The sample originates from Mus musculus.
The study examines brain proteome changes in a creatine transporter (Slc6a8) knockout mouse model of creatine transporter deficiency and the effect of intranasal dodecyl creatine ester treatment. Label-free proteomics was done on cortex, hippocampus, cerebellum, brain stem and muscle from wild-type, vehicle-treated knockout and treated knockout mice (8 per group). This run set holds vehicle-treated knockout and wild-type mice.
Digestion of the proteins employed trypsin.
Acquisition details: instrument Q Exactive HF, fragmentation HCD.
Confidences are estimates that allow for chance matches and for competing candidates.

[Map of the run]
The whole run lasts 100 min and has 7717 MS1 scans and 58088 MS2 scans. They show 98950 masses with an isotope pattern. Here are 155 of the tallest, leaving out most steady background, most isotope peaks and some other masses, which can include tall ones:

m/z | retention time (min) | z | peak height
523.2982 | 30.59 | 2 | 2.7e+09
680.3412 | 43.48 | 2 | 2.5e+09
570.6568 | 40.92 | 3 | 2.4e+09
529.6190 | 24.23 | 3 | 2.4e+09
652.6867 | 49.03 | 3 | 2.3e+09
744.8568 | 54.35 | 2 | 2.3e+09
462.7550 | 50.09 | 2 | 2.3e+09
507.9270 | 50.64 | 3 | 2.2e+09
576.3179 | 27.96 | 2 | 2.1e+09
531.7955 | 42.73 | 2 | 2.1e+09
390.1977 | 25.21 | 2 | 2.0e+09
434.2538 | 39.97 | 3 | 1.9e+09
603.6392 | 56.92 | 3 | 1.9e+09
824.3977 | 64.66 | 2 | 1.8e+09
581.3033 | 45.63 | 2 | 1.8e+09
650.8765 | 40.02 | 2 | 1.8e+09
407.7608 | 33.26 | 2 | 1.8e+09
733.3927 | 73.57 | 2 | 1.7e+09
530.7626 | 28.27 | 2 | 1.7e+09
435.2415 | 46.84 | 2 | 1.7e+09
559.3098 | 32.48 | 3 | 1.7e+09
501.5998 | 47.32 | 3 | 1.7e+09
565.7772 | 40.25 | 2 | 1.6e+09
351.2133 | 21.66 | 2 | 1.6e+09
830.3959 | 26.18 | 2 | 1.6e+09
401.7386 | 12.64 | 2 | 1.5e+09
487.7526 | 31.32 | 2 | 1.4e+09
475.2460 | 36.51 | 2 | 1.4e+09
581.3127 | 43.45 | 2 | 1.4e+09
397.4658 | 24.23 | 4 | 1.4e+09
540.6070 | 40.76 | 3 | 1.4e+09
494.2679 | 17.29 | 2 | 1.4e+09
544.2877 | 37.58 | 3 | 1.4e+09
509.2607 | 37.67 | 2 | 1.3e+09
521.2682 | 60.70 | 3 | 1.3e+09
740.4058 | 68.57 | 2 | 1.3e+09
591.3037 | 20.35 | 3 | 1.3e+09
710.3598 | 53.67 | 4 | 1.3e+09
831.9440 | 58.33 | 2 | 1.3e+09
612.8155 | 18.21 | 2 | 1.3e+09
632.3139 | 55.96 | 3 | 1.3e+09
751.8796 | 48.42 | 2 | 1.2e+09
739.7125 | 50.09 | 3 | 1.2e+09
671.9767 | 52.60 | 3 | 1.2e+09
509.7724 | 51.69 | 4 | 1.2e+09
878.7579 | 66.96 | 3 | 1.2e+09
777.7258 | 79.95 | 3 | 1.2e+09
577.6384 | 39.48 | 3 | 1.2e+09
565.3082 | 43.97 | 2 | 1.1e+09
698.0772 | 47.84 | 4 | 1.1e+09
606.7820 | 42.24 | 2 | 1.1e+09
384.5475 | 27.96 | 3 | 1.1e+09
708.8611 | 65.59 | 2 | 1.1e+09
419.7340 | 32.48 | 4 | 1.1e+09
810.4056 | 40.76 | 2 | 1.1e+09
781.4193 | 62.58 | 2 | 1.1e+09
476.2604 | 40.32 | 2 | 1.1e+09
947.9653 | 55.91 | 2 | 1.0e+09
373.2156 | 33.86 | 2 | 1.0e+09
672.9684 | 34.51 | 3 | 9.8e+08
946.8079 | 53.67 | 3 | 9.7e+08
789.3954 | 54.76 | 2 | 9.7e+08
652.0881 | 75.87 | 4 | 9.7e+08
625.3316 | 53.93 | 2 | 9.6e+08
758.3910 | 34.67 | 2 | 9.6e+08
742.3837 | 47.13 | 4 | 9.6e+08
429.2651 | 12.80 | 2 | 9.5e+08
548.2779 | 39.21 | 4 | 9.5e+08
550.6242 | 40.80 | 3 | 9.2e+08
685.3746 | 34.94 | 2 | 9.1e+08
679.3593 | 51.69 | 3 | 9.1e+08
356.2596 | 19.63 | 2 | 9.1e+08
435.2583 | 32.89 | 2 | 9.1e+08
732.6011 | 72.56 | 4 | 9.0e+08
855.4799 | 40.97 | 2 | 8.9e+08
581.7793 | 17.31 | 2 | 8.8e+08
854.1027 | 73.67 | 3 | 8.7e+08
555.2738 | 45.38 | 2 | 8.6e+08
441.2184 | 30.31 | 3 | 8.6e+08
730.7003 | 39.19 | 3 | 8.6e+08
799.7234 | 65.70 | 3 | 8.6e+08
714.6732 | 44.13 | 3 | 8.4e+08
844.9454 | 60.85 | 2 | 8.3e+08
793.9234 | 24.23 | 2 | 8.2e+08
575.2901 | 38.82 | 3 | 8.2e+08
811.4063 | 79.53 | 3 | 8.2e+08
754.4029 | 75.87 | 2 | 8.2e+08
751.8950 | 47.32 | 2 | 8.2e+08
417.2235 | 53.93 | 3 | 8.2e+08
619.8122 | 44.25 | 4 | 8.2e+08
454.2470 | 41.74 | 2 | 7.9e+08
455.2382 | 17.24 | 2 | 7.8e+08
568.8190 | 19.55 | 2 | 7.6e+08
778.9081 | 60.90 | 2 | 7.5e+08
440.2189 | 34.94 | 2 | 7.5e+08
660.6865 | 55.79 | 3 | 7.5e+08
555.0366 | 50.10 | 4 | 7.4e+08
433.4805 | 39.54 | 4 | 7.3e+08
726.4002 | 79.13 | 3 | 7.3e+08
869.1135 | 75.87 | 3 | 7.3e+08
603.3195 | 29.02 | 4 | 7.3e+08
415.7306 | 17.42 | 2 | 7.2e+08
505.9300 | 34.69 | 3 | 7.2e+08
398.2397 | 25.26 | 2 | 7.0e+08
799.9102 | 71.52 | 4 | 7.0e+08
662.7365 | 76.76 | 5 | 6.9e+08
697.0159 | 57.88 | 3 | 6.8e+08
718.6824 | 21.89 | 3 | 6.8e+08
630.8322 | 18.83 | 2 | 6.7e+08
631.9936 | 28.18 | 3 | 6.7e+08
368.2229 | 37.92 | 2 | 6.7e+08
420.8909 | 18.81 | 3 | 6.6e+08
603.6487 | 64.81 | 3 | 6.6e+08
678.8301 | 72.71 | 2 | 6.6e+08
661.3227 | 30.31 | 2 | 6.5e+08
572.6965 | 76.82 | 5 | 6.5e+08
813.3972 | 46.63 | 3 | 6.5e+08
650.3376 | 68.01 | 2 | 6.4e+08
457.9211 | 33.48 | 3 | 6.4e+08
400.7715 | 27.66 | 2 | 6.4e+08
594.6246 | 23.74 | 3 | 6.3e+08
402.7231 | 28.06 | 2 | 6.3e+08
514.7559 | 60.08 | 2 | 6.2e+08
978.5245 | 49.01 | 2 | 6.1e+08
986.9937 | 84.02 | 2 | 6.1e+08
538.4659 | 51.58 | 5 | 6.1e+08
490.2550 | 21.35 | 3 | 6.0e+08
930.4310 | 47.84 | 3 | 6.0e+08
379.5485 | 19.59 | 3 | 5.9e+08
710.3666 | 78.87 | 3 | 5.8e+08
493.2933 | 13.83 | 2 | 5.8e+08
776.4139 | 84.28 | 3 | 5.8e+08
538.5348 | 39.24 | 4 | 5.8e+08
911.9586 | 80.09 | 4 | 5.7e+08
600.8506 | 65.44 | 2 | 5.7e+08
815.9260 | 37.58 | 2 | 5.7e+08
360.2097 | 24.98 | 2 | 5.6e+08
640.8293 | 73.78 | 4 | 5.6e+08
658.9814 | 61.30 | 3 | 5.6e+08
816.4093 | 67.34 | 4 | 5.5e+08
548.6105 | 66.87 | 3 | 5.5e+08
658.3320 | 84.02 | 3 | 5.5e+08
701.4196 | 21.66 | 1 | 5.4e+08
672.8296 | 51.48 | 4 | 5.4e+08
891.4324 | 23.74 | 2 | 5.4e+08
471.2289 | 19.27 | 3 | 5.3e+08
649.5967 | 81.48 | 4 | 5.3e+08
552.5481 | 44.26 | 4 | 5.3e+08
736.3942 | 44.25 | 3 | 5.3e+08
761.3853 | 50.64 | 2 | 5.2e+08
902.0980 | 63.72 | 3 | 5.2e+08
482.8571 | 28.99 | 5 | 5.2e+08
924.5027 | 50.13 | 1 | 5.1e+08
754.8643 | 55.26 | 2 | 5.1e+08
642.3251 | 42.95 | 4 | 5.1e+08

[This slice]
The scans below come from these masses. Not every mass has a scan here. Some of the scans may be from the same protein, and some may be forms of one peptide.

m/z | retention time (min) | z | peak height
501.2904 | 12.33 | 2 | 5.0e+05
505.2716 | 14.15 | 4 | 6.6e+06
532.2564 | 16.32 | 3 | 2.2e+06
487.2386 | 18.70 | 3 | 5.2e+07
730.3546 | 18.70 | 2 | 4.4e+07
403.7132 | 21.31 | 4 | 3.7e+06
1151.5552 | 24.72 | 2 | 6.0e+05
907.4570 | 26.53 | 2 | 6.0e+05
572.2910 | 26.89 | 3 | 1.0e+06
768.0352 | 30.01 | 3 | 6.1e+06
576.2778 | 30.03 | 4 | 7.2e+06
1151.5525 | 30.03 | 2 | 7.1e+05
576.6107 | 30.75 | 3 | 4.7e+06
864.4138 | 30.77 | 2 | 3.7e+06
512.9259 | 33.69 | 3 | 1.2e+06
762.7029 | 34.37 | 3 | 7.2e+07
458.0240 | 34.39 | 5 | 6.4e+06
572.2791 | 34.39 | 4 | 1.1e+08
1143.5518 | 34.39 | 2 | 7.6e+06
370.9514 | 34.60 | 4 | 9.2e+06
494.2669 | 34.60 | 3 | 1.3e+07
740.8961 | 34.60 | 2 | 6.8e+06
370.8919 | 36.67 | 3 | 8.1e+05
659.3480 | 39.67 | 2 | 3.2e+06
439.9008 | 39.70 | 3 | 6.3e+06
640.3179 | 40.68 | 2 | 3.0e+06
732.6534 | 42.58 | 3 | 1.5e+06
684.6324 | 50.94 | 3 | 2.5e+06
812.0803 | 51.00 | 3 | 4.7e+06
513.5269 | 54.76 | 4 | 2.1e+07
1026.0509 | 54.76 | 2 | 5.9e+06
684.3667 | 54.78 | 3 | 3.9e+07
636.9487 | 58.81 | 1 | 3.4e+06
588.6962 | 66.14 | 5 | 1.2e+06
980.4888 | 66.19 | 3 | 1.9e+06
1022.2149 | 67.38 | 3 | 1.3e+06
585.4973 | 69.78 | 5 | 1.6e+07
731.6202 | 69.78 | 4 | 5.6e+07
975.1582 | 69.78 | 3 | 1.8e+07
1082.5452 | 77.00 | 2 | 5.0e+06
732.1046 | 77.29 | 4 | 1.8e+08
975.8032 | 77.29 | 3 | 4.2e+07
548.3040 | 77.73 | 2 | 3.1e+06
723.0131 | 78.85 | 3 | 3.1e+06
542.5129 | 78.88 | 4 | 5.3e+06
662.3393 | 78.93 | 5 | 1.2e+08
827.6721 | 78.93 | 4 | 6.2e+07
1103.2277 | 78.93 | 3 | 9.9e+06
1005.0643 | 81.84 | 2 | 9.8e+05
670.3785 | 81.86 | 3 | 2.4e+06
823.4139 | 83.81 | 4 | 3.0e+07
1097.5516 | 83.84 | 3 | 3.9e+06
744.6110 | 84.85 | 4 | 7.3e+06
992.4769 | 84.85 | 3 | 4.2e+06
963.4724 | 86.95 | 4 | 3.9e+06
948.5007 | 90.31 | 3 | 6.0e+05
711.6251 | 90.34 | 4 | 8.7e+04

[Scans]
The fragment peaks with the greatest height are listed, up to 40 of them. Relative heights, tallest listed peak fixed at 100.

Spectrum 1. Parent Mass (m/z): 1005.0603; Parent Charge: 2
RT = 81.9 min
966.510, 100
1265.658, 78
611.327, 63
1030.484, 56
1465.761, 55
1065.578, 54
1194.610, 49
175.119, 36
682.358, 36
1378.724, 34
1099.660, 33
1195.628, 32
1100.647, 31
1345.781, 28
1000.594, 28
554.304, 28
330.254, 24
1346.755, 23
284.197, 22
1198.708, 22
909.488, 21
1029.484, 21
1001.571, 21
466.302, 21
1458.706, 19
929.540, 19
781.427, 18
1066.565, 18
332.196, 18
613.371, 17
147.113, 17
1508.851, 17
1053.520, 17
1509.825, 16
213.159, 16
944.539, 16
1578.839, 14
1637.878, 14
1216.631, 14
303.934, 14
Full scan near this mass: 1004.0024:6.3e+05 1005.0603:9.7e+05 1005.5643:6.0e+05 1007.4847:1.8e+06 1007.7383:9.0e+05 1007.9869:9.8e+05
Assignment: VLAFLSLAEVGQVAGPGPQR (99%)
Protein: Cullin-associated NEDD8-dissociated protein 2 (Cand2, Q6ZQ73)
Ion assignments: 175.119 y1; 213.159 b2; 284.197 b3; 332.196 int. LAF; 554.304 y5; 611.327 y6; 613.371 b6-H2O; 682.358 y7; 781.427 y8; 909.488 y9; 944.539 b9; 966.510 y10; 1065.578 y11; 1100.647 b11; 1194.610 y12; 1265.658 y13; 1378.724 y14; 1465.761 y15; 1578.839 y16

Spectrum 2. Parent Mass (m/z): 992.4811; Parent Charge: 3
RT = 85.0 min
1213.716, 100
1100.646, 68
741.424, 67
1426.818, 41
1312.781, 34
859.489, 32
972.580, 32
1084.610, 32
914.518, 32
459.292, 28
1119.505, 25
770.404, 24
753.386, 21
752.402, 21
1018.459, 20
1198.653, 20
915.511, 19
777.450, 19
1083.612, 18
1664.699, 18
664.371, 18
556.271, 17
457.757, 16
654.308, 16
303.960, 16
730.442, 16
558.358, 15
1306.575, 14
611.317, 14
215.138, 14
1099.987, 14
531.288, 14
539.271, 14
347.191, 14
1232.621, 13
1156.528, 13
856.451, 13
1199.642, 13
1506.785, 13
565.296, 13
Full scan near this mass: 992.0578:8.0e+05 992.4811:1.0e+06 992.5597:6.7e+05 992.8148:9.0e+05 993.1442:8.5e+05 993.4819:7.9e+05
Assignment: LRPEDMFETWEDDLNGIHIVAFAEK (90%)
Protein: Calsequestrin-2 (Casq2, O09161)
Ion assignments: 347.191 y3; 457.757 y8^2; 565.296 y5; 611.317 b5; 664.371 y6; 777.450 y7; 914.518 y8; 1018.459 b8; 1084.610 y10; 1099.987 b18^2; 1119.505 b9; 1156.528 b19^2; 1198.653 y11; 1664.699 b13

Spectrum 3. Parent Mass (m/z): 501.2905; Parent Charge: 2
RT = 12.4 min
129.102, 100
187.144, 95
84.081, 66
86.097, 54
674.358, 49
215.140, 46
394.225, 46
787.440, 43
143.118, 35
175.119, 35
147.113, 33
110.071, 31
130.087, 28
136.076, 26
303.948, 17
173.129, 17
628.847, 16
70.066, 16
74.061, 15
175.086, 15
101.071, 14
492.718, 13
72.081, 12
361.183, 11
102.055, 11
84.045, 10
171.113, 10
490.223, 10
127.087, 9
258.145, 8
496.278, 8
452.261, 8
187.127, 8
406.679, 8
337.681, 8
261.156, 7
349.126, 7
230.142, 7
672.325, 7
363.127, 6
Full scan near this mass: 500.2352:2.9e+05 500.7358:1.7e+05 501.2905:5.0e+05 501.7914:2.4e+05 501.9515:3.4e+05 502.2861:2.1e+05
Assignment: TIIGQKGER (98%)
Protein: Vigilin (Hdlbp, Q8VDJ3)
Ion assignments: 74.061 a1; 84.045 E-H2O immonium; 84.081 K-NH3 immonium; 86.097 L/I immonium; 101.071 Q immonium; 102.055 E immonium; 143.118 int. IG-CO; 171.113 int. IG; 175.119 y1; 187.144 a2; 215.140 b2; 337.681 y6^2; 361.183 y3; 394.225 y7^2; 496.278 b5-NH3; 674.358 y6; 787.440 y7

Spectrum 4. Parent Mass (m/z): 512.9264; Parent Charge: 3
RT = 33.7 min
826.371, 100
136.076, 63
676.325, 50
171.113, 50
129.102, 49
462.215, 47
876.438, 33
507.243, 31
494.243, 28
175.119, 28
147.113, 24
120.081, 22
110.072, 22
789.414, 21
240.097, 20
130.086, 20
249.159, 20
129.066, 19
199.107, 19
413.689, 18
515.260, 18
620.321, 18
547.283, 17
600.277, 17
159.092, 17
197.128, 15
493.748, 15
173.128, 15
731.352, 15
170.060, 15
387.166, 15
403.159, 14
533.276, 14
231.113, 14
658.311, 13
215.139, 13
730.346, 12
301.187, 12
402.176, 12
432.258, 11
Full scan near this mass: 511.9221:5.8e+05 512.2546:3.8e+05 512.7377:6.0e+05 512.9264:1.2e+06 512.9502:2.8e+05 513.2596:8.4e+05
Assignment: QQYLQSIEDREK (99%)
Protein: Succinate dehydrogenase [ubiquinone] iron-sulfur subunit, mitochondrial (Sdhb, Q9CQA3)
Ion assignments: 129.102 y1-H2O; 130.086 y1-NH3; 136.076 Y immonium; 147.113 y1; 240.097 b2-NH3; 402.176 b3-H2O; 403.159 b3-NH3; 432.258 y3; 493.748 y8-H2O^2; 494.243 y8-NH3^2; 507.243 precursor-NH3^3; 515.260 b4-H2O; 533.276 b4; 547.283 y4; 658.311 y5-H2O; 676.325 y5; 730.346 b6-H2O; 789.414 y6; 876.438 y7

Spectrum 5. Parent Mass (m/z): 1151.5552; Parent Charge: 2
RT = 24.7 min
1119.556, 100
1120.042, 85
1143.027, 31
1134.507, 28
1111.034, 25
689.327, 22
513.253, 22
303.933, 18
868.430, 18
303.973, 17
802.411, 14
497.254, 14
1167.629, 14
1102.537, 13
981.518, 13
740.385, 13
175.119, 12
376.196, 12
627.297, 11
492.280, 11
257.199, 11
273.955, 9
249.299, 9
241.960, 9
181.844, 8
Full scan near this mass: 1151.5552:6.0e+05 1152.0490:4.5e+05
Assignment: KKMEGDLNEM[Oxidation]EIQLNHSNR (90%)
Protein: Myosin-1 (Myh1, Q5SX40) (or a close relative)
Ion assignments: 175.119 y1; 257.199 b2; 376.196 y3; 513.253 y4; 627.297 y5; 689.327 b6; 740.385 y6; 802.411 b7; 868.430 y7; 981.518 y8; 1119.556 precursor-CH4SO^2; 1143.027 precursor-NH3^2

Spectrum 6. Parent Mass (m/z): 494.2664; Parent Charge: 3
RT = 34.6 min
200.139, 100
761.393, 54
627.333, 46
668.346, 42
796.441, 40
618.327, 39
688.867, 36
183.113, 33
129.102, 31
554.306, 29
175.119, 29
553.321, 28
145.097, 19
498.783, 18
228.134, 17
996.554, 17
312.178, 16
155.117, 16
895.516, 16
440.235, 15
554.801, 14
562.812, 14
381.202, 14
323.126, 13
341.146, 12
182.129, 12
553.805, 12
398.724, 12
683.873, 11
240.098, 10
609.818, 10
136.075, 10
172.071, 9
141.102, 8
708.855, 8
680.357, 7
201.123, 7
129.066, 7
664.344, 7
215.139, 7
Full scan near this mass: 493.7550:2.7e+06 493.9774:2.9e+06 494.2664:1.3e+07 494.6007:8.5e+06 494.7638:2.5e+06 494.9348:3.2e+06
Assignment: NLEQTVKDLQHR (99%)
Protein: Myosin-1 (Myh1, Q5SX40) (or a close relative)
Ion assignments: 175.119 y1; 183.113 int. TV-H2O; 200.139 a2; 201.123 int. TV; 228.134 b2; 312.178 y2; 398.724 y6^2; 440.235 y3; 498.783 y8^2; 553.321 y4; 553.805 y9-H2O^2; 562.812 y9^2; 618.327 y10-H2O^2; 627.333 y10^2; 668.346 y5; 683.873 y11^2; 796.441 y6; 895.516 y7; 996.554 y8

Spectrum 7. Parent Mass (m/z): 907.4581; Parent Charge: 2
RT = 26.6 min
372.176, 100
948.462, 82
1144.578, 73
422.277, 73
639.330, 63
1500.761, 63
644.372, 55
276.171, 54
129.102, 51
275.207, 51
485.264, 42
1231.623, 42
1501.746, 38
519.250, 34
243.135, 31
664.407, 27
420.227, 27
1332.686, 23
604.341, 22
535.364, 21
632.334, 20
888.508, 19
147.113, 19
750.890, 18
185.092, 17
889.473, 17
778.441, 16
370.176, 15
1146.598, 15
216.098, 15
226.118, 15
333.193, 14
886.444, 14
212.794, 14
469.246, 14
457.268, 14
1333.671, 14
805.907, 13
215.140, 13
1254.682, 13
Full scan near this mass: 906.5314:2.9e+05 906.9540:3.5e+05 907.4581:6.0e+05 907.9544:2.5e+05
Assignment: no confident match

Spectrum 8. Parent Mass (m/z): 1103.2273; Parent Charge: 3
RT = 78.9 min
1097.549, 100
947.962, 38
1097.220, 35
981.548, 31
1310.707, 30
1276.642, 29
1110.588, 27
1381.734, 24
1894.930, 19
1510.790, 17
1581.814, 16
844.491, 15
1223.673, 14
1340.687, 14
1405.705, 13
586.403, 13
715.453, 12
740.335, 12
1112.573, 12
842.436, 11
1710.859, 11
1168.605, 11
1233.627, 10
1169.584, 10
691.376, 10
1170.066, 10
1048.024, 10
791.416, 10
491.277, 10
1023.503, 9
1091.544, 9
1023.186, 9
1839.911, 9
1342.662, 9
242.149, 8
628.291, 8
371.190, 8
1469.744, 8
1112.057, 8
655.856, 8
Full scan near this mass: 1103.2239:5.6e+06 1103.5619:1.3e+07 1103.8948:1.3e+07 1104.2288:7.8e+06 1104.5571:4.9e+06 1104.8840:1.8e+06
Assignment: QIEQEKSELQAALEEAEASLEHEEGKILR (99%)
Protein: Myosin-1 (Myh1, Q5SX40)
Ion assignments: 242.149 b2; 371.190 b3; 491.277 y8^2; 586.403 y5; 628.291 b5; 655.856 y11^2; 691.376 y12^2; 715.453 y6; 791.416 y14^2; 844.491 y7; 981.548 y8; 1048.024 y19^2; 1097.220 precursor-H2O^3; 1097.549 precursor-NH3^3; 1110.588 y9; 1112.057 y20^2; 1168.605 y21^2; 1223.673 y10; 1276.642 y23^2; 1310.707 y11; 1340.687 y24^2; 1381.734 y12; 1510.790 y13; 1581.814 y14; 1710.859 y15; 1839.911 y16

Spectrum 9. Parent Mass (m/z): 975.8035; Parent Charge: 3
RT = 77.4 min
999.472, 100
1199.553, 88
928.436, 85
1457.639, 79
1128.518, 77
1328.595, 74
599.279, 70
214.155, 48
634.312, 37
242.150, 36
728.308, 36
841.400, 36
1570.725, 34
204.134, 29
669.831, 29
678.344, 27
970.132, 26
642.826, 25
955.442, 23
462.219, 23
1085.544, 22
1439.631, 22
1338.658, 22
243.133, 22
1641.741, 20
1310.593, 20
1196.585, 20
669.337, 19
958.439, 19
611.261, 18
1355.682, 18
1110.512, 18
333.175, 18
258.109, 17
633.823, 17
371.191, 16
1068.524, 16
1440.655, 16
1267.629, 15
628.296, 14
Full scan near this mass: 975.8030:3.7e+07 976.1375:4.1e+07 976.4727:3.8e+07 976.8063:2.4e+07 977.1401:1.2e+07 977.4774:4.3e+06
Against scan 8, the neutral mass is about 382.27 Da lighter. Shared peaks include scan 8's b2, b3 and b5. Shifted by that mass: scan 8's y5 to 204.134 (y2 here), y6 to 333.175 (y3 here), y7 to 462.219 (y4 here), y8 to 599.279 (y5 here), y10 to 841.400 (y7 here).
Assignment: QIEQEKSELQAALEEAEASLEHEEGK (99%)
Protein: Myosin-1 (Myh1, Q5SX40)
Ion assignments: 204.134 y2; 214.155 a2; 242.150 b2; 243.133 int. IE; 258.109 int. EQ; 333.175 y3; 371.191 b3; 462.219 y4; 599.279 y5; 611.261 b5-NH3; 628.296 b5; 633.823 b11-H2O^2; 634.312 b11-NH3^2; 642.826 b11^2; 669.337 b12-H2O^2; 669.831 b12-NH3^2; 678.344 b12^2; 841.400 y7; 928.436 y8; 955.442 b8-NH3; 970.132 precursor-NH3^3; 999.472 y9; 1068.524 b9-NH3; 1085.544 b9; 1110.512 y10-H2O; 1128.518 y10; 1196.585 b10-NH3; 1199.553 y11; 1267.629 b11-NH3; 1310.593 y12-H2O; 1328.595 y12; 1338.658 b12-NH3; 1355.682 b12; 1439.631 y13-H2O; 1457.639 y13; 1570.725 y14; 1641.741 y15

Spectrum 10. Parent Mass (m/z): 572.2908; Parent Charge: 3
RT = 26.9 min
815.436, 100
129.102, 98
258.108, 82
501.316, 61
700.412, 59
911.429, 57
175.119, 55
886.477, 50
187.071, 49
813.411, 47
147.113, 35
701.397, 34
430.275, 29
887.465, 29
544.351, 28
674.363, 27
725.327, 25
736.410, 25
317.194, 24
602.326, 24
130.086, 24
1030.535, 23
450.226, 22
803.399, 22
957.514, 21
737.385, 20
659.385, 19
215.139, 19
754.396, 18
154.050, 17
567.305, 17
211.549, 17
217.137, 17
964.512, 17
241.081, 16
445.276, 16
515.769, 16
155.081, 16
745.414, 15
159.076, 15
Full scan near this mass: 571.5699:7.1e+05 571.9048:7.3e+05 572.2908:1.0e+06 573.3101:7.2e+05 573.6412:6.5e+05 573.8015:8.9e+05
Assignment: VRELEGEVENEQKR (90%)
Protein: Myosin-1 (Myh1, Q5SX40) (or a close relative)
Ion assignments: 175.119 y1; 674.363 y5; 803.399 y6; 813.411 b7

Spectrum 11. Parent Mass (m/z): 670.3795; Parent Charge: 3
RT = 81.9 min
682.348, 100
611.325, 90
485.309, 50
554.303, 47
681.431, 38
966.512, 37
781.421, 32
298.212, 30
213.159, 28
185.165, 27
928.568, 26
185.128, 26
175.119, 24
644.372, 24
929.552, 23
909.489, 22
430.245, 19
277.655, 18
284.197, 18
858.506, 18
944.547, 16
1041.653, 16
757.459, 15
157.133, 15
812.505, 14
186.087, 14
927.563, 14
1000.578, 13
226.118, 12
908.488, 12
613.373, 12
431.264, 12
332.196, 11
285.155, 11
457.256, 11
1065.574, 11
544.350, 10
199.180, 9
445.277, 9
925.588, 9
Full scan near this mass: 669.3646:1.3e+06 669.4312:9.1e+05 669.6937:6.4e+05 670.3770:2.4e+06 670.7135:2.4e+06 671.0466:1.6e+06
Same neutral mass as scan 1, in a different charge state and at about the same time. Shared peaks include that scan's b9, y1, y5, y6, y8, y9, y10 and y11.
Assignment: VLAFLSLAEVGQVAGPGPQR (99%)
Protein: Cullin-associated NEDD8-dissociated protein 2 (Cand2, Q6ZQ73)
Ion assignments: 157.133 int. LA-CO; 175.119 y1; 185.128 int. LA; 185.165 a2; 186.087 int. GQ; 213.159 b2; 226.118 int. PQ; 277.655 y5^2; 284.197 b3; 285.155 int. VGQ; 332.196 int. LAF; 431.264 b4; 445.277 int. LAFL; 457.256 y4; 544.350 b5; 554.303 y5; 611.325 y6; 613.373 b6-H2O; 781.421 y8; 909.489 y9; 944.547 b9; 966.512 y10; 1065.574 y11
Apparently also in the isolation window: LKQEYFVVAATLQDIIR/3 at m/z 669.71, with 644.372 y5; 757.459 y6; 858.506 y7; 908.488 b7; 1000.578 y9

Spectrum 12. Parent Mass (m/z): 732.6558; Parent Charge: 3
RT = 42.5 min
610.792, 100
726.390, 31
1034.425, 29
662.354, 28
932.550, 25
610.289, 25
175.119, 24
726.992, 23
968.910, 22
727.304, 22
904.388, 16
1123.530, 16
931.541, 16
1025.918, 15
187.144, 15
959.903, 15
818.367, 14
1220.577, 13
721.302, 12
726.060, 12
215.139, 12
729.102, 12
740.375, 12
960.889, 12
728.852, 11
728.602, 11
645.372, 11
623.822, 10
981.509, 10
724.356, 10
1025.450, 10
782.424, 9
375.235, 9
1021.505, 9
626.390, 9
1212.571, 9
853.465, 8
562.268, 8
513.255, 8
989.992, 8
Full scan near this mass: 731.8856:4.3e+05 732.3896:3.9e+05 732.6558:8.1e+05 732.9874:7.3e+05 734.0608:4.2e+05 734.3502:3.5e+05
Assignment: KMEGDLNEMEIQLNHSNR with a potassium ion in place of a proton (+37.956 Da); the site is not settled (40%)
Protein: Myosin-1 (Myh1, Q5SX40) (or a close relative), if the peptide is right
Ion assignments: 175.119 y1; 513.255 y4; 740.375 y6; 818.367 y13^2; 904.388 y15^2; 959.903 y16-H2O^2; 968.910 y16^2; 981.509 y8; 1025.918 y17-NH3^2; 1034.425 y17^2

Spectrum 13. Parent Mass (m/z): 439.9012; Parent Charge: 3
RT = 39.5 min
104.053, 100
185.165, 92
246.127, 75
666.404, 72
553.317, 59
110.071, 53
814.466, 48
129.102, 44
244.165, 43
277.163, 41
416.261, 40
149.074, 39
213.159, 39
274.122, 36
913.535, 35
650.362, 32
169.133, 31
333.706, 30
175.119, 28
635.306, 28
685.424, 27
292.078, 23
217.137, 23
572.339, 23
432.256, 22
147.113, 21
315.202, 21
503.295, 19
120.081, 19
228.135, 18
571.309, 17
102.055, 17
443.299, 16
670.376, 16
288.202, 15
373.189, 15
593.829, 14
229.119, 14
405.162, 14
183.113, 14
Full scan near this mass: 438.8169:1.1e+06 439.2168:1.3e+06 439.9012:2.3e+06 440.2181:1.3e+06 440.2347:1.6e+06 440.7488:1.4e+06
Assignment: MC[Carbamidomethyl]LVEIEKAPK (99%)
Protein: NADH-ubiquinone oxidoreductase 75 kDa subunit, mitochondrial (Ndufs1, Q91VD9)
Ion assignments: 102.055 E immonium; 104.053 M immonium; 129.102 y1-H2O; 147.113 y1; 244.165 y2; 292.078 b2; 315.202 y3; 373.189 int. C[Carbamidomethyl]LV; 405.162 b3; 443.299 y4; 572.339 y5; 593.829 y10^2; 685.424 y6; 814.466 y7; 913.535 y8

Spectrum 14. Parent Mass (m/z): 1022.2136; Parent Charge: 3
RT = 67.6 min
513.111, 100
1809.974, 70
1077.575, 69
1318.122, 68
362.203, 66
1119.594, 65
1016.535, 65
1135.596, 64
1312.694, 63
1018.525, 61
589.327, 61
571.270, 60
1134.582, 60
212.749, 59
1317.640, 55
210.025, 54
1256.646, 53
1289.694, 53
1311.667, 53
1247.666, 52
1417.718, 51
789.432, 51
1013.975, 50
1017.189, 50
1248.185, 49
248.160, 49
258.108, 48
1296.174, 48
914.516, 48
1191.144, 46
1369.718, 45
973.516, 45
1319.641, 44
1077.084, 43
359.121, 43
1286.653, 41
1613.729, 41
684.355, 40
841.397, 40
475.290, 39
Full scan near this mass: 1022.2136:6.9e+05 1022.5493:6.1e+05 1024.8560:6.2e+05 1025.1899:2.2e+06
Assignment: IAEQELLDASERVQLLHTQNTSLINTK (90%)
Protein: Myosin-1 (Myh1, Q5SX40) (or a close relative)
Ion assignments: 248.160 y2; 362.203 y3; 475.290 y4; 571.270 b5; 684.355 b6; 973.516 b17^2; 1016.535 precursor-NH3^3; 1077.084 y19^2; 1119.594 y10; 1134.582 y20^2; 1191.144 y21^2; 1247.666 y22^2; 1256.646 y11; 1286.653 b23-H2O^2; 1369.718 y12

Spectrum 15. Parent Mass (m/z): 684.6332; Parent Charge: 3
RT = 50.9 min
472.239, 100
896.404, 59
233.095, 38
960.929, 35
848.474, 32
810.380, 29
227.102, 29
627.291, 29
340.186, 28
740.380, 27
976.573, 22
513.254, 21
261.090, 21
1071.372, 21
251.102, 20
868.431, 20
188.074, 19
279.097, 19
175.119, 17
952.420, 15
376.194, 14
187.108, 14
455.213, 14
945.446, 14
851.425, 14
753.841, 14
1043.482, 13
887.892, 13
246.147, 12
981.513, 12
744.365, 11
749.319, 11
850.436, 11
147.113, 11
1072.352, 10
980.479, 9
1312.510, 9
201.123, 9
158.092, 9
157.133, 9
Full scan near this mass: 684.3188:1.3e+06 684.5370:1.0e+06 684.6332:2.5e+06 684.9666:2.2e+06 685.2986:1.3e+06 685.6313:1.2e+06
Relative to scan 5, the neutral mass is about 250.22 Da lighter. The peaks in common include scan 5's y1, y3, y4, y5, y6, y7 and y8.
Assignment: MEGDLNEMEIQLNHSNR, carrying a sodium ion in place of a proton (+21.982 Da) at an undetermined site (90%)
Protein: Myosin-1 (Myh1, Q5SX40) (or a close relative)
Ion assignments: 158.092 y1-NH3; 175.119 y1; 233.095 a2; 261.090 b2; 376.194 y3; 513.254 y4; 627.291 y5; 740.380 y6; 753.841 y12^2; 810.380 y13^2; 850.436 y7-H2O; 868.431 y7; 887.892 y15-NH3^2; 896.404 y15^2; 952.420 y16-NH3^2; 960.929 y16^2; 981.513 y8; 1071.372 b9; 1312.510 b11

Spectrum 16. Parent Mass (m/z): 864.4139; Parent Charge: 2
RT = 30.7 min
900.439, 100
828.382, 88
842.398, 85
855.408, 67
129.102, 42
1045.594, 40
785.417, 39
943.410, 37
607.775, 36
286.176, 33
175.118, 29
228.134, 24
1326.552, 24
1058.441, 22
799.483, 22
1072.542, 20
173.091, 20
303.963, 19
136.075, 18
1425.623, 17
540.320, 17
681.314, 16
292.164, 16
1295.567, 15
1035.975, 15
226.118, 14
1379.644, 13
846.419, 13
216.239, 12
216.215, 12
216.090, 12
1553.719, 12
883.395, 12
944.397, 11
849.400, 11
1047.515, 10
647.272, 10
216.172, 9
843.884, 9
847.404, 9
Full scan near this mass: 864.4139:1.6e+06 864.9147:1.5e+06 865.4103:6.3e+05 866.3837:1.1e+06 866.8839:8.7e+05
Assignment: TALVERDDFSSGTSSR (99%)
Protein: Glycerol-3-phosphate dehydrogenase, mitochondrial (Gpd2, Q64521)
Ion assignments: 173.091 b2; 175.118 y1; 286.176 b3; 607.775 y11^2; 681.314 y7; 785.417 b7; 828.382 y8; 855.408 precursor-H2O^2; 900.439 b8; 943.410 y9; 1047.515 b9; 1058.441 y10; 1326.552 y12-NH3; 1379.644 b13; 1425.623 y13-NH3; 1553.719 b15

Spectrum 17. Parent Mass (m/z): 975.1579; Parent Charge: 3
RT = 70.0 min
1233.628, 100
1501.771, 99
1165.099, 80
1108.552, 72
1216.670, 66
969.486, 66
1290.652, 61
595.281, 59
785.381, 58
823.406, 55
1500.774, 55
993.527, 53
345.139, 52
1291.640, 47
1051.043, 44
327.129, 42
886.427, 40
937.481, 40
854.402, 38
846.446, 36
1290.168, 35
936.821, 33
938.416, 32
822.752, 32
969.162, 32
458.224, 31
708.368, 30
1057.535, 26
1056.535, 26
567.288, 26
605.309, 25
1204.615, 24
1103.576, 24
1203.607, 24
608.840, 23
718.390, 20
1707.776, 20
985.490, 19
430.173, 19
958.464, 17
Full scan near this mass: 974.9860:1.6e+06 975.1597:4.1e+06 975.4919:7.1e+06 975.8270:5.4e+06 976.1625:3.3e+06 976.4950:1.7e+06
Assignment: DTQLHLDDALRGQEDLKEQLAMVER (90%)
Protein: Myosin-1 (Myh1, Q5SX40) (or a close relative)
Ion assignments: 327.129 b3-H2O; 345.139 b3; 458.224 b4; 567.288 a5; 595.281 b5; 605.309 y5; 608.840 y10^2; 708.368 b6; 718.390 y6; 823.406 b7; 846.446 y7; 854.402 b15^2; 936.821 y24^3; 938.416 b8; 958.464 y8-NH3; 969.162 precursor-H2O^3; 969.486 precursor-NH3^3; 993.527 y17^2; 1051.043 y18^2; 1103.576 y9; 1108.552 y19^2; 1165.099 y20^2; 1216.670 y10; 1233.628 y21^2; 1290.168 y22^2; 1707.776 b15

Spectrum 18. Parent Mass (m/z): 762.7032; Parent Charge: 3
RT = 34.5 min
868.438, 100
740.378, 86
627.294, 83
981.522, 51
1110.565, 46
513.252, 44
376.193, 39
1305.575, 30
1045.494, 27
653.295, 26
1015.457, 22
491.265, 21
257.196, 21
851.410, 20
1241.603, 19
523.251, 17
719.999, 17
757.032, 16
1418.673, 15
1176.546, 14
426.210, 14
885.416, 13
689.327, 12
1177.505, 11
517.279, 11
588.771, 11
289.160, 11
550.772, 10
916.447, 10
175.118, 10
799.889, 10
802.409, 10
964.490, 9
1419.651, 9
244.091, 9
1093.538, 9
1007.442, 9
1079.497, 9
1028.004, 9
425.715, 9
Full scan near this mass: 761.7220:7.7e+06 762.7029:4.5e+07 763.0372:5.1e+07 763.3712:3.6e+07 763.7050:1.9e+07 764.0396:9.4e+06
Relative to scan 5, the neutral mass is about 16.01 Da lighter. Shared peaks include scan 5's b7, y1, y3, y4, y5, y6, y7 and y8.
Assignment: KKMEGDLNEMEIQLNHSNR (99%)
Protein: Myosin-1 (Myh1, Q5SX40) (or a close relative)
Ion assignments: 175.118 y1; 244.091 int. NE; 257.196 b2; 289.160 y2; 376.193 y3; 425.715 y7-H2O^2; 426.210 y7-NH3^2; 491.265 y8^2; 513.252 y4; 517.279 b4; 523.251 b9^2; 588.771 b10^2; 627.294 y5; 653.295 b11^2; 689.327 b6; 719.999 y18^3; 740.378 y6; 757.032 precursor-NH3^3; 802.409 b7; 851.410 y7-NH3; 868.438 y7; 885.416 y15^2; 916.447 b8; 964.490 y8-NH3; 981.522 y8; 1015.457 y17^2; 1045.494 b9; 1079.497 y18^2; 1093.538 y9-NH3; 1110.565 y9; 1176.546 b10; 1241.603 y10; 1305.575 b11; 1418.673 b12

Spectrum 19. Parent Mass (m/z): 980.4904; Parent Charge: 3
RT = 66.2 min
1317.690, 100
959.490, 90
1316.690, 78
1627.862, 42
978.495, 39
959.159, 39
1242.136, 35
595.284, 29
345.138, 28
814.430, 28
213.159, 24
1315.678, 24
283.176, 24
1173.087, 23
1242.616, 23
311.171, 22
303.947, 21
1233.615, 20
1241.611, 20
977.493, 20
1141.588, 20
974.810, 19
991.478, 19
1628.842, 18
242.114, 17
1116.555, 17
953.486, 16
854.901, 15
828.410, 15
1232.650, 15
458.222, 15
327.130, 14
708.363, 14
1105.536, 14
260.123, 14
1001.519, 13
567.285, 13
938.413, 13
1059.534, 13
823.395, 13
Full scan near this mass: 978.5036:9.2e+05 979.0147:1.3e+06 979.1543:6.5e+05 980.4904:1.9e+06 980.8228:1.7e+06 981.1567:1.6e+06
Compared with scan 17, the neutral mass is about 16.00 Da heavier. The peaks in common include scan 17's b3, b4, b5, b6, b7 and b8. Shifted by that mass, divided by the ion's charge: that scan's y10 to 1232.650, y17^2 to 1001.519, y19^2 to 1116.555, y20^2 to 1173.087, y21^2 to 1241.611.
Assignment: DTQLHLDDALRGQEDLKEQLAM[Oxidation]VER (90%)
Protein: Myosin-1 (Myh1, Q5SX40) (or a close relative)
Ion assignments: 327.130 b3-H2O; 345.138 b3; 458.222 b4; 567.285 a5; 595.284 b5; 708.363 b6; 823.395 b7; 938.413 b8; 974.810 precursor-NH3^3; 991.478 y8; 1001.519 y17^2; 1116.555 y19^2; 1173.087 y20^2; 1232.650 y10; 1241.611 y21^2

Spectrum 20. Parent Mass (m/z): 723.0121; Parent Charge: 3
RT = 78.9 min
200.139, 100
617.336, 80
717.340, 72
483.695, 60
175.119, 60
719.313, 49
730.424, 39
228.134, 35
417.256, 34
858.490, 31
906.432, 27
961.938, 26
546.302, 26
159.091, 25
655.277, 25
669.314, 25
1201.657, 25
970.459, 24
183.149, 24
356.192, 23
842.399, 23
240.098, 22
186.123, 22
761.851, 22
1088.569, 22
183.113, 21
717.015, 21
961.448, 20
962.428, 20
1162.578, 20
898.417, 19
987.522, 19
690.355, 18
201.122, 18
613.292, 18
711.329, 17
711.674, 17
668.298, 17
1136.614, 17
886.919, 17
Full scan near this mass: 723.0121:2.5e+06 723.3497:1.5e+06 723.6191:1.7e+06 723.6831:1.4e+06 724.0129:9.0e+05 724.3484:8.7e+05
Assignment: NLQQEISDLTEQIAEGGKR, carrying a calcium ion in place of two protons (+37.947 Da) at an undetermined site (90%)
Protein: Myosin-1 (Myh1, Q5SX40) (or a close relative)
Ion assignments: 175.119 y1; 183.113 int. IS-H2O; 186.123 int. GK; 200.139 a2; 201.122 int. IS; 228.134 b2; 356.192 b3; 417.256 y4; 546.302 y5; 613.292 b5; 617.336 y6; 669.314 y12-NH3^2; 717.015 precursor-H2O^3; 717.340 precursor-NH3^3; 730.424 y7; 842.399 y15^2; 858.490 y8; 906.432 y16^2; 961.448 y17-H2O^2; 961.938 y17-NH3^2; 970.459 y17^2; 987.522 y9; 1088.569 y10; 1201.657 y11

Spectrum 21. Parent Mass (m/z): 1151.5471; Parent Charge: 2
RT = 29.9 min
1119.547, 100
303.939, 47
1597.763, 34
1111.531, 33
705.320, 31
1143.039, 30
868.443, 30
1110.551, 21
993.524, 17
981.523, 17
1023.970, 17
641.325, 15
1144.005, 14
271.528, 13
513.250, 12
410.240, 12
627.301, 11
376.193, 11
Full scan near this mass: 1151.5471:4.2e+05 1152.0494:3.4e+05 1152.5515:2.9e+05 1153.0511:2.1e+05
The same precursor as scan 5, but 5 min later. A modification may sit on another residue here, which would move the fragments between the two sites. Recurring here: that scan's y3, y4, y5, y7 and y8.
Assignment: KKM[Oxidation]EGDLNEMEIQLNHSNR (90%)
Protein: Myosin-1 (Myh1, Q5SX40) (or a close relative)
Ion assignments: 376.193 y3; 513.250 y4; 627.301 y5; 641.325 b6-CH4SO; 705.320 b6; 868.443 y7; 981.523 y8; 1110.551 y9; 1119.547 precursor-CH4SO^2; 1143.039 precursor-NH3^2; 1597.763 y13

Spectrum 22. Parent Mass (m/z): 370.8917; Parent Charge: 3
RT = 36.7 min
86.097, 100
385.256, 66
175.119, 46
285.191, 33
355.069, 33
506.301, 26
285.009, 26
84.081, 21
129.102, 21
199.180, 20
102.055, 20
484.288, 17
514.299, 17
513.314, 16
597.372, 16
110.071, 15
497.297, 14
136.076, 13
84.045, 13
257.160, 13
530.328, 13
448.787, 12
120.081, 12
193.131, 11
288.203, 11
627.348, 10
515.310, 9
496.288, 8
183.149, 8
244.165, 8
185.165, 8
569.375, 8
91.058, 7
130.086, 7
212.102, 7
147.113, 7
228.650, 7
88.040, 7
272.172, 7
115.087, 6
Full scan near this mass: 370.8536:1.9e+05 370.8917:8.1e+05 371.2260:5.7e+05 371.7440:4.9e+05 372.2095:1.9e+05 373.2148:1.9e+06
Assignment: VDRLIEPLR (99%)
Protein: Cullin-associated NEDD8-dissociated protein 2 (Cand2, Q6ZQ73)
Ion assignments: 84.045 E-H2O immonium; 86.097 L/I immonium; 88.040 D immonium; 102.055 E immonium; 175.119 y1; 193.131 y3^2; 288.203 y2; 385.256 y3; 448.787 y7^2; 484.288 b4; 496.288 y4-H2O; 497.297 y8-H2O^2; 506.301 y8^2; 514.299 y4; 569.375 a5; 597.372 b5

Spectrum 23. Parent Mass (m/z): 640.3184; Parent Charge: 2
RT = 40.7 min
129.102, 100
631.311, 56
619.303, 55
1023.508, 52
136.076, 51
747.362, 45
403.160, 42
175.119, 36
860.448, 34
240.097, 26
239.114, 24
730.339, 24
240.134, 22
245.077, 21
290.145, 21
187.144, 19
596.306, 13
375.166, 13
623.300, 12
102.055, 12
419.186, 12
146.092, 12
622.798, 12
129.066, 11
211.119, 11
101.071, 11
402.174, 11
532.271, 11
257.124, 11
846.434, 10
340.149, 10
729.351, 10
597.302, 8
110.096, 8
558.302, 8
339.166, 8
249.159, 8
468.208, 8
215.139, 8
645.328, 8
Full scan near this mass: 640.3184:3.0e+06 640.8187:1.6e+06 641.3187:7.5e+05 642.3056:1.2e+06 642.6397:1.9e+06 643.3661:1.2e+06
Relative to scan 4, the neutral mass is about 257.14 Da lighter. Moved by the same mass: that scan's y3 to 175.119 (y1 here), y4 to 290.145 (y2 here), y5 to 419.186 (y3 here), y6 to 532.271 (y4 here), y7 to 619.303 (y5 here).
Assignment: QQYLQSIEDR (99%)
Protein: Succinate dehydrogenase [ubiquinone] iron-sulfur subunit, mitochondrial (Sdhb, Q9CQA3)
Ion assignments: 101.071 a1; 102.055 E immonium; 136.076 Y immonium; 175.119 y1; 239.114 b2-H2O; 240.097 b2-NH3; 245.077 int. ED; 257.124 b2; 290.145 y2; 402.174 b3-H2O; 403.160 b3-NH3; 419.186 y3; 532.271 y4; 619.303 y5; 631.311 precursor-H2O^2; 729.351 y6-H2O; 747.362 y6; 860.448 y7; 1023.508 y8

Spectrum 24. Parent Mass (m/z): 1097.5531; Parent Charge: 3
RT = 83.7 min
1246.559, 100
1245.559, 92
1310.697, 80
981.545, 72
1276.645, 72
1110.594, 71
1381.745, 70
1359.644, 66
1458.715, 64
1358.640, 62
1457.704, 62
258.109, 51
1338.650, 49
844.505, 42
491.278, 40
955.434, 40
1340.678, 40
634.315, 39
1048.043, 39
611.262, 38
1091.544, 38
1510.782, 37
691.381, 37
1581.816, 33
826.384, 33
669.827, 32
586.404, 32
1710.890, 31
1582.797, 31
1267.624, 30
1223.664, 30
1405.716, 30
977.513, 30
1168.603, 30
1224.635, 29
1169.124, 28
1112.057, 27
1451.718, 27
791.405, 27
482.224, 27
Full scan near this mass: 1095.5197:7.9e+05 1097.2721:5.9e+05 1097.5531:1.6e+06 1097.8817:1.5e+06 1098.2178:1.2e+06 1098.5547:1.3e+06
Relative to scan 8, the neutral mass is about 17.02 Da lighter. The peaks in common include that scan's y14, y14^2, y15, y19^2, y20^2, y21^2, y23^2 and y24^2. Shifted by that mass: that scan's b5 to 611.262.
Assignment: [Gln->pyro-Glu]-QIEQEKSELQAALEEAEASLEHEEGKILR (99%)
Protein: Myosin-1 (Myh1, Q5SX40)
Ion assignments: 258.109 int. EQ; 482.224 b4; 491.278 y8^2; 586.404 y5; 611.262 b5; 634.315 b11^2; 669.827 b12^2; 691.381 y12^2; 791.405 y14^2; 826.384 b7; 844.505 y7; 955.434 b8; 981.545 y8; 1048.043 y19^2; 1091.544 precursor-H2O^3; 1110.594 y9; 1112.057 y20^2; 1168.603 y21^2; 1223.664 y10; 1224.635 y22-NH3^2; 1267.624 b11; 1276.645 y23^2; 1310.697 y11; 1338.650 b12; 1340.678 y24^2; 1381.745 y12; 1451.718 b13; 1510.782 y13; 1581.816 y14; 1710.890 y15

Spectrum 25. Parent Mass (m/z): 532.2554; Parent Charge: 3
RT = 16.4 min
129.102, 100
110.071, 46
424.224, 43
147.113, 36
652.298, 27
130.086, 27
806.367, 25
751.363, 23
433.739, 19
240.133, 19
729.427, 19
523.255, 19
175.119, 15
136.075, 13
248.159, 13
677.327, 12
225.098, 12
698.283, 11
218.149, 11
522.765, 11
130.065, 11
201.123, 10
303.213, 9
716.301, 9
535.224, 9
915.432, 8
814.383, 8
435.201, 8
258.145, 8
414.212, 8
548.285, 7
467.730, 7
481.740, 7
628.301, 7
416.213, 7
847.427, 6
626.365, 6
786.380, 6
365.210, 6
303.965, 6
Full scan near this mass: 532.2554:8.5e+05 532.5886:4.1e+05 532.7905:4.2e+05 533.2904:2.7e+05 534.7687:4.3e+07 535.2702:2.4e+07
Assignment: HSGPSSYKVGTMSEK (90%)
Protein: Four and a half LIM domains protein 1 (Fhl1, A2AEX8)
Ion assignments: 110.071 H immonium; 129.102 y1-H2O; 130.086 y1-NH3; 136.075 Y immonium; 147.113 y1; 225.098 b2; 258.145 y2-H2O; 535.224 b6-H2O; 652.298 y6; 677.327 y13-NH3^2; 698.283 b7-H2O; 716.301 b7; 751.363 y7

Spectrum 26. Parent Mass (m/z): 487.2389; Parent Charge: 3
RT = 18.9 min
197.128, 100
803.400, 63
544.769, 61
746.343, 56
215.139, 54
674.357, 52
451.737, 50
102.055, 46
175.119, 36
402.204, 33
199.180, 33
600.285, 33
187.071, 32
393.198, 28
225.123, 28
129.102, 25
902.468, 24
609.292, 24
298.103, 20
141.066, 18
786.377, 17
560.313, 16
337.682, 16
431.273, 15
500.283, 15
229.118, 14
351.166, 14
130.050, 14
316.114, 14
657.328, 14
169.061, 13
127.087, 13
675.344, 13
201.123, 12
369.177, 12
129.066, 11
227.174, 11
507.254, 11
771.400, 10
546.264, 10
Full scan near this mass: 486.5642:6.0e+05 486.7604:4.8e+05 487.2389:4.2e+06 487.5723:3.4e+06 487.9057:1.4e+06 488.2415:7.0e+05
Compared with scan 10, this peptide measures about 255.16 Da lighter. Shared peaks include that scan's y1, y5 and y6.
Assignment: ELEGEVENEQKR (99%)
Protein: Myosin-1 (Myh1, Q5SX40) (or a close relative)
Ion assignments: 102.055 a1; 169.061 int. EG-H2O; 175.119 y1; 187.071 int. EG; 201.123 int. EV-CO; 215.139 a2; 225.123 b2-H2O; 229.118 int. EV; 298.103 int. EGE-H2O; 316.114 int. EGE; 337.682 y5^2; 393.198 y6-H2O^2; 402.204 y6^2; 431.273 y3; 451.737 y7^2; 507.254 y8-H2O^2; 544.769 y9^2; 560.313 y4; 600.285 y10-H2O^2; 609.292 y10^2; 657.328 y5-NH3; 674.357 y5; 786.377 y6-NH3; 803.400 y6; 902.468 y7

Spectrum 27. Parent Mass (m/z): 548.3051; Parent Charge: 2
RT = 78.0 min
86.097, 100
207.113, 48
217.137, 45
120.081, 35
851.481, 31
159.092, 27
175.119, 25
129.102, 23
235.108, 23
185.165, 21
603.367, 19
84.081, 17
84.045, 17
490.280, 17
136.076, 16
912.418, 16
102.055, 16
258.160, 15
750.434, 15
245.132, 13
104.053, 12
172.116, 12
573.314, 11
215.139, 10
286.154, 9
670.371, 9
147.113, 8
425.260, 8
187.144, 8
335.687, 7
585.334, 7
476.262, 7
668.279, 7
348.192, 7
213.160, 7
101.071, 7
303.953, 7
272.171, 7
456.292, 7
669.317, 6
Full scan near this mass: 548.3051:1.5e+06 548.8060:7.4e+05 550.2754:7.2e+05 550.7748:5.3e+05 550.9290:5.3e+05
Assignment: MLTFIMLAR (99%)
Protein: Cullin-associated NEDD8-dissociated protein 2 (Cand2, Q6ZQ73)
Ion assignments: 86.097 L/I immonium; 104.053 M immonium; 120.081 F immonium; 175.119 y1; 187.144 int. LT-CO; 215.139 int. LT; 217.137 a2; 245.132 b2; 490.280 y4; 603.367 y5; 750.434 y6; 851.481 y7

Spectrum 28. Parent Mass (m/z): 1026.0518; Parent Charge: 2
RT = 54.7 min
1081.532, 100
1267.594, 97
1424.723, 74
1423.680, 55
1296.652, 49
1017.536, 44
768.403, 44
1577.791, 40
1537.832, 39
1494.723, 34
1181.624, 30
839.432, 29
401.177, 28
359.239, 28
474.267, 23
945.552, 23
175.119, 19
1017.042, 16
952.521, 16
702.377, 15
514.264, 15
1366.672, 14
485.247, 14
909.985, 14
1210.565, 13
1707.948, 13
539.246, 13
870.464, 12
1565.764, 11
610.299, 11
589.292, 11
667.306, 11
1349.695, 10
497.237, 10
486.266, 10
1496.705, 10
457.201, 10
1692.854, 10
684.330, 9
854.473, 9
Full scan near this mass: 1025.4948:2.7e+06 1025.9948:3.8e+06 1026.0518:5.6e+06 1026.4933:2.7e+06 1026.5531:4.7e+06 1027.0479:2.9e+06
Assignment: NTQGILKDTQLHLDDALR (99%)
Protein: Myosin-1 (Myh1, Q5SX40) (or a close relative)
Ion assignments: 175.119 y1; 359.239 y3; 401.177 b4; 474.267 y4; 486.266 b9^2; 497.237 b5-NH3; 514.264 b5; 589.292 y5; 702.377 y6; 839.432 y7; 854.473 y15^2; 870.464 b8; 909.985 y16-NH3^2; 952.521 y8; 1017.042 precursor-H2O^2; 1017.536 precursor-NH3^2; 1181.624 y10; 1296.652 y11; 1537.832 y13; 1692.854 b15; 1707.948 y15
Apparently also in the isolation window: VAAENAAGVGEPSEPSVFYR/2 at m/z 1025.50, with 485.247 y3; 684.330 b8; 768.403 y6; 1081.532 y9; 1210.565 y10; 1267.594 y11; 1423.680 y13; 1494.723 y14; 1565.764 y15

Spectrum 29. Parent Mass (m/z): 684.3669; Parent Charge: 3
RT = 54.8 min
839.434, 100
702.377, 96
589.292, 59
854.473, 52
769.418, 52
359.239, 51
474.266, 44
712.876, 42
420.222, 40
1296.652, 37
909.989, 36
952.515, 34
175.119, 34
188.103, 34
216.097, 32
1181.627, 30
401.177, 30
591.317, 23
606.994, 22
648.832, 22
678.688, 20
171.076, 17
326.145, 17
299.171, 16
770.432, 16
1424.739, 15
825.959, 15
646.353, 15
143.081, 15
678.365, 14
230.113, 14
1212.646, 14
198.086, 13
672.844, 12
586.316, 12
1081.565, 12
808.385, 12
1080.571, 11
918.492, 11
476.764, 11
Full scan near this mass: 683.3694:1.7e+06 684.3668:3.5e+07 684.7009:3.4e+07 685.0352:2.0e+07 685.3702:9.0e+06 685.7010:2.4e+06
Same neutral mass as scan 28, at another charge and at about the same time. Recurring here: scan 28's y4, y5, y6, y7, y8, y10, y11 and y15^2.
Assignment: NTQGILKDTQLHLDDALR (99%)
Protein: Myosin-1 (Myh1, Q5SX40) (or a close relative)
Ion assignments: 175.119 y1; 188.103 a2; 198.086 b2-H2O; 216.097 b2; 230.113 int. TQ; 299.171 int. QGI; 326.145 b3-H2O; 359.239 y3; 401.177 b4; 420.222 y7^2; 474.266 y4; 476.764 y8^2; 589.292 y5; 591.317 y10^2; 646.353 y17^3; 648.832 y11^2; 678.365 precursor-H2O^3; 678.688 precursor-NH3^3; 702.377 y6; 712.876 y12^2; 769.418 y13^2; 825.959 y14^2; 839.434 y7; 854.473 y15^2; 909.989 y16-NH3^2; 918.492 y16^2; 952.515 y8; 1080.571 y9; 1081.565 b10-H2O; 1181.627 y10; 1212.646 b11; 1296.652 y11; 1424.739 y12

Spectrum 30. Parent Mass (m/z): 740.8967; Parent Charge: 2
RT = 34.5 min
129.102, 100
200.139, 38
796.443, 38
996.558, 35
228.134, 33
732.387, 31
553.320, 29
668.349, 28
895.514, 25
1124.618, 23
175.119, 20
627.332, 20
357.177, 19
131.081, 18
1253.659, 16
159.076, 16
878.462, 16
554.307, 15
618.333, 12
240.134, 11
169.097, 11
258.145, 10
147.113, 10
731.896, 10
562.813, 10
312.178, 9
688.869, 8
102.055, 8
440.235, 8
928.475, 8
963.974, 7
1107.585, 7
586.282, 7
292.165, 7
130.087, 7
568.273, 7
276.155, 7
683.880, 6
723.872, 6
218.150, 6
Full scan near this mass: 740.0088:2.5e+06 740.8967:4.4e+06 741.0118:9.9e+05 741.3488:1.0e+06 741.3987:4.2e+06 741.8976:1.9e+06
Same neutral mass as scan 6, in a different charge state and at about the same time. The peaks in common include that scan's y4, y5, y6, y7, y8, y9^2, y10^2 and y11^2.
Assignment: NLEQTVKDLQHR (99%)
Protein: Myosin-1 (Myh1, Q5SX40) (or a close relative)
Ion assignments: 102.055 E immonium; 175.119 y1; 200.139 a2; 228.134 b2; 312.178 y2; 357.177 b3; 440.235 y3; 553.320 y4; 562.813 y9^2; 568.273 b5-H2O; 586.282 b5; 618.333 y10-H2O^2; 627.332 y10^2; 668.349 y5; 683.880 y11^2; 731.896 precursor-H2O^2; 732.387 precursor-NH3^2; 796.443 y6; 895.514 y7; 928.475 b8; 996.558 y8; 1107.585 y9-NH3; 1124.618 y9; 1253.659 y10

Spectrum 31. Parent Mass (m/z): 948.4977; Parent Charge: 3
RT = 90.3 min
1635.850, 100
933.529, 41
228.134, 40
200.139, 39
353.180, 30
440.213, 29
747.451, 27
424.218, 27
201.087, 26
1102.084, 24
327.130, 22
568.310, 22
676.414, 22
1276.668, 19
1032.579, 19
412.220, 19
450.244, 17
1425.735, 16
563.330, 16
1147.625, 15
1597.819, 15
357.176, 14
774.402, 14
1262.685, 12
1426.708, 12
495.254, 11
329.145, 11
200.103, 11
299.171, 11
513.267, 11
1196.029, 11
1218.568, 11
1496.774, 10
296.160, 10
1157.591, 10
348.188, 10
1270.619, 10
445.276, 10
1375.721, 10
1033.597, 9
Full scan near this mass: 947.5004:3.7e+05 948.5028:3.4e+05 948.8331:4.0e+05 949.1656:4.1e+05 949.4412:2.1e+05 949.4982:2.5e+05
Assignment: EALGAAQPDNLKPYVEDVWALLFQR (99%)
Protein: Cullin-associated NEDD8-dissociated protein 2 (Cand2, Q6ZQ73)
Ion assignments: 200.103 int. AQ; 200.139 int. NL-CO; 201.087 b2; 228.134 int. NL; 296.160 b3-H2O; 327.130 int. PDN; 353.180 b4-H2O; 424.218 b5-H2O; 440.213 int. PDNL; 450.244 y3; 495.254 b6-H2O; 513.267 b6; 563.330 y4; 568.310 int. PDNLK; 676.414 y5; 747.451 y6; 933.529 y7; 1102.084 y18^2; 1147.625 y9; 1157.591 y19-NH3^2; 1276.668 y10; 1635.850 y13

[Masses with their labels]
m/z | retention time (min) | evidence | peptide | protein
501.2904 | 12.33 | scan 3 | TIIGQKGER | Hdlbp
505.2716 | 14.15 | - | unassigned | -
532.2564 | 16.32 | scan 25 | HSGPSSYKVGTMSEK | Fhl1
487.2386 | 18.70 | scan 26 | ELEGEVENEQKR | Myh1 (or a close relative)
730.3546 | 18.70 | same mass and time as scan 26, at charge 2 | ELEGEVENEQKR | Myh1 (or a close relative)
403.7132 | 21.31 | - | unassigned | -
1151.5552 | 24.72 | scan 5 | KKMEGDLNEM[Oxidation]EIQLNHSNR | Myh1 (or a close relative)
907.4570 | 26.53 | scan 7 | unassigned | -
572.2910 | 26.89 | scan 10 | VRELEGEVENEQKR | Myh1 (or a close relative)
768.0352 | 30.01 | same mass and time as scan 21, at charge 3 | KKM[Oxidation]EGDLNEMEIQLNHSNR | Myh1 (or a close relative)
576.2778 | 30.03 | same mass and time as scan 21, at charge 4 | KKM[Oxidation]EGDLNEMEIQLNHSNR | Myh1 (or a close relative)
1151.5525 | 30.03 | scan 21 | KKM[Oxidation]EGDLNEMEIQLNHSNR | Myh1 (or a close relative)
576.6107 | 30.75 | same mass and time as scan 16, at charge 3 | TALVERDDFSSGTSSR | Gpd2
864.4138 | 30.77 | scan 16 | TALVERDDFSSGTSSR | Gpd2
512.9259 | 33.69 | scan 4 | QQYLQSIEDREK | Sdhb
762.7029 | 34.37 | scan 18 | KKMEGDLNEMEIQLNHSNR | Myh1 (or a close relative)
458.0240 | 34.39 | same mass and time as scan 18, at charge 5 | KKMEGDLNEMEIQLNHSNR | Myh1 (or a close relative)
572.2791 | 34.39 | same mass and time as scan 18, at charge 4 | KKMEGDLNEMEIQLNHSNR | Myh1 (or a close relative)
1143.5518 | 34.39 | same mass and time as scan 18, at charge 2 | KKMEGDLNEMEIQLNHSNR | Myh1 (or a close relative)
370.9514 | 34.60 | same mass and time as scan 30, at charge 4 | NLEQTVKDLQHR | Myh1 (or a close relative)
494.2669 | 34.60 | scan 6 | NLEQTVKDLQHR | Myh1 (or a close relative)
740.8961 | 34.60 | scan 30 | NLEQTVKDLQHR | Myh1 (or a close relative)
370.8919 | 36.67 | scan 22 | VDRLIEPLR | Cand2
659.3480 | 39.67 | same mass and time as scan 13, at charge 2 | MC[Carbamidomethyl]LVEIEKAPK | Ndufs1
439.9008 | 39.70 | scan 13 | MC[Carbamidomethyl]LVEIEKAPK | Ndufs1
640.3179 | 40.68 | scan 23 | QQYLQSIEDR | Sdhb
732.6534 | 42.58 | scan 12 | KMEGDLNEMEIQLNHSNR and a potassium ion in place of a proton (+37.956 Da), position not fixed by the fragments (only a guess) | Myh1 (or a close relative), if the peptide is right
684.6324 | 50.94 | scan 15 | MEGDLNEMEIQLNHSNR + a sodium ion in place of a proton (+21.982 Da) (site open) | Myh1 (or a close relative)
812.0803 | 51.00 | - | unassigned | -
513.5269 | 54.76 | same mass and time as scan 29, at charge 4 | NTQGILKDTQLHLDDALR | Myh1 (or a close relative)
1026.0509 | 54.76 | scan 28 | NTQGILKDTQLHLDDALR | Myh1 (or a close relative)
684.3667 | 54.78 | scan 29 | NTQGILKDTQLHLDDALR | Myh1 (or a close relative)
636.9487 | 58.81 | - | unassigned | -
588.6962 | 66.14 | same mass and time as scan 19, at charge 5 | DTQLHLDDALRGQEDLKEQLAM[Oxidation]VER | Myh1 (or a close relative)
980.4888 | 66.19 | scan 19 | DTQLHLDDALRGQEDLKEQLAM[Oxidation]VER | Myh1 (or a close relative)
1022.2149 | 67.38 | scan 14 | IAEQELLDASERVQLLHTQNTSLINTK | Myh1 (or a close relative)
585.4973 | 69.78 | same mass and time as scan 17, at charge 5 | DTQLHLDDALRGQEDLKEQLAMVER | Myh1 (or a close relative)
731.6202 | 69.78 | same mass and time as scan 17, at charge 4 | DTQLHLDDALRGQEDLKEQLAMVER | Myh1 (or a close relative)
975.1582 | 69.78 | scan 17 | DTQLHLDDALRGQEDLKEQLAMVER | Myh1 (or a close relative)
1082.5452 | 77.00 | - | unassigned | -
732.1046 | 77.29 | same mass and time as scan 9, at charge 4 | QIEQEKSELQAALEEAEASLEHEEGK | Myh1
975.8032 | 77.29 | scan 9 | QIEQEKSELQAALEEAEASLEHEEGK | Myh1
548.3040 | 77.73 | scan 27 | MLTFIMLAR | Cand2
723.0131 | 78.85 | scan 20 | NLQQEISDLTEQIAEGGKR, carrying a calcium ion in place of two protons (+37.947 Da) at an undetermined site | Myh1 (or a close relative)
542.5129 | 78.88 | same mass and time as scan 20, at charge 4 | NLQQEISDLTEQIAEGGKR + a calcium ion in place of two protons (+37.947 Da) (site open) | Myh1 (or a close relative)
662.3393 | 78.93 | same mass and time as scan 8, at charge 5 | QIEQEKSELQAALEEAEASLEHEEGKILR | Myh1
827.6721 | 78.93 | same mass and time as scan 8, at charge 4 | QIEQEKSELQAALEEAEASLEHEEGKILR | Myh1
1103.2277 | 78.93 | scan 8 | QIEQEKSELQAALEEAEASLEHEEGKILR | Myh1
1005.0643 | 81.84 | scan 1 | VLAFLSLAEVGQVAGPGPQR | Cand2
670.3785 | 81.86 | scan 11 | VLAFLSLAEVGQVAGPGPQR | Cand2
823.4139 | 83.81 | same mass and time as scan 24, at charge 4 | [Gln->pyro-Glu]-QIEQEKSELQAALEEAEASLEHEEGKILR | Myh1
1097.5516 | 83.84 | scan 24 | [Gln->pyro-Glu]-QIEQEKSELQAALEEAEASLEHEEGKILR | Myh1
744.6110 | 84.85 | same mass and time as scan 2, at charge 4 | LRPEDMFETWEDDLNGIHIVAFAEK | Casq2
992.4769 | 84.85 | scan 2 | LRPEDMFETWEDDLNGIHIVAFAEK | Casq2
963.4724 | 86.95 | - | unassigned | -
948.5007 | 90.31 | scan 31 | EALGAAQPDNLKPYVEDVWALLFQR | Cand2
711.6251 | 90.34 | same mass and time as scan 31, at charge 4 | EALGAAQPDNLKPYVEDVWALLFQR | Cand2

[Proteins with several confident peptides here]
- Scans 1, 11, 22, 27 and 31: 4 peptides of Cullin-associated NEDD8-dissociated protein 2 (Cand2, Q6ZQ73). These scans cover residues 840-859, 919-943, 1125-1133 and 1146-1154 of its 1235 residues.
- Scans 4 and 23: 2 peptides of Succinate dehydrogenase [ubiquinone] iron-sulfur subunit, mitochondrial (Sdhb, Q9CQA3). These scans cover residues 170-181 of its 282 residues.
- Scans 5, 6, 8, 9, 10, 14, 15, 17, 18, 19, 20, 21, 24, 26, 28, 29 and 30: 11 peptides of Myosin-1 (Myh1, Q5SX40). These scans cover residues 1511-1529, 1539-1567, 1623-1641, 1652-1683, 1708-1734, 1792-1803 and 1826-1839 of its 1942 residues. 9 of the peptides could also come from a close relative. Scan 12 may belong here too.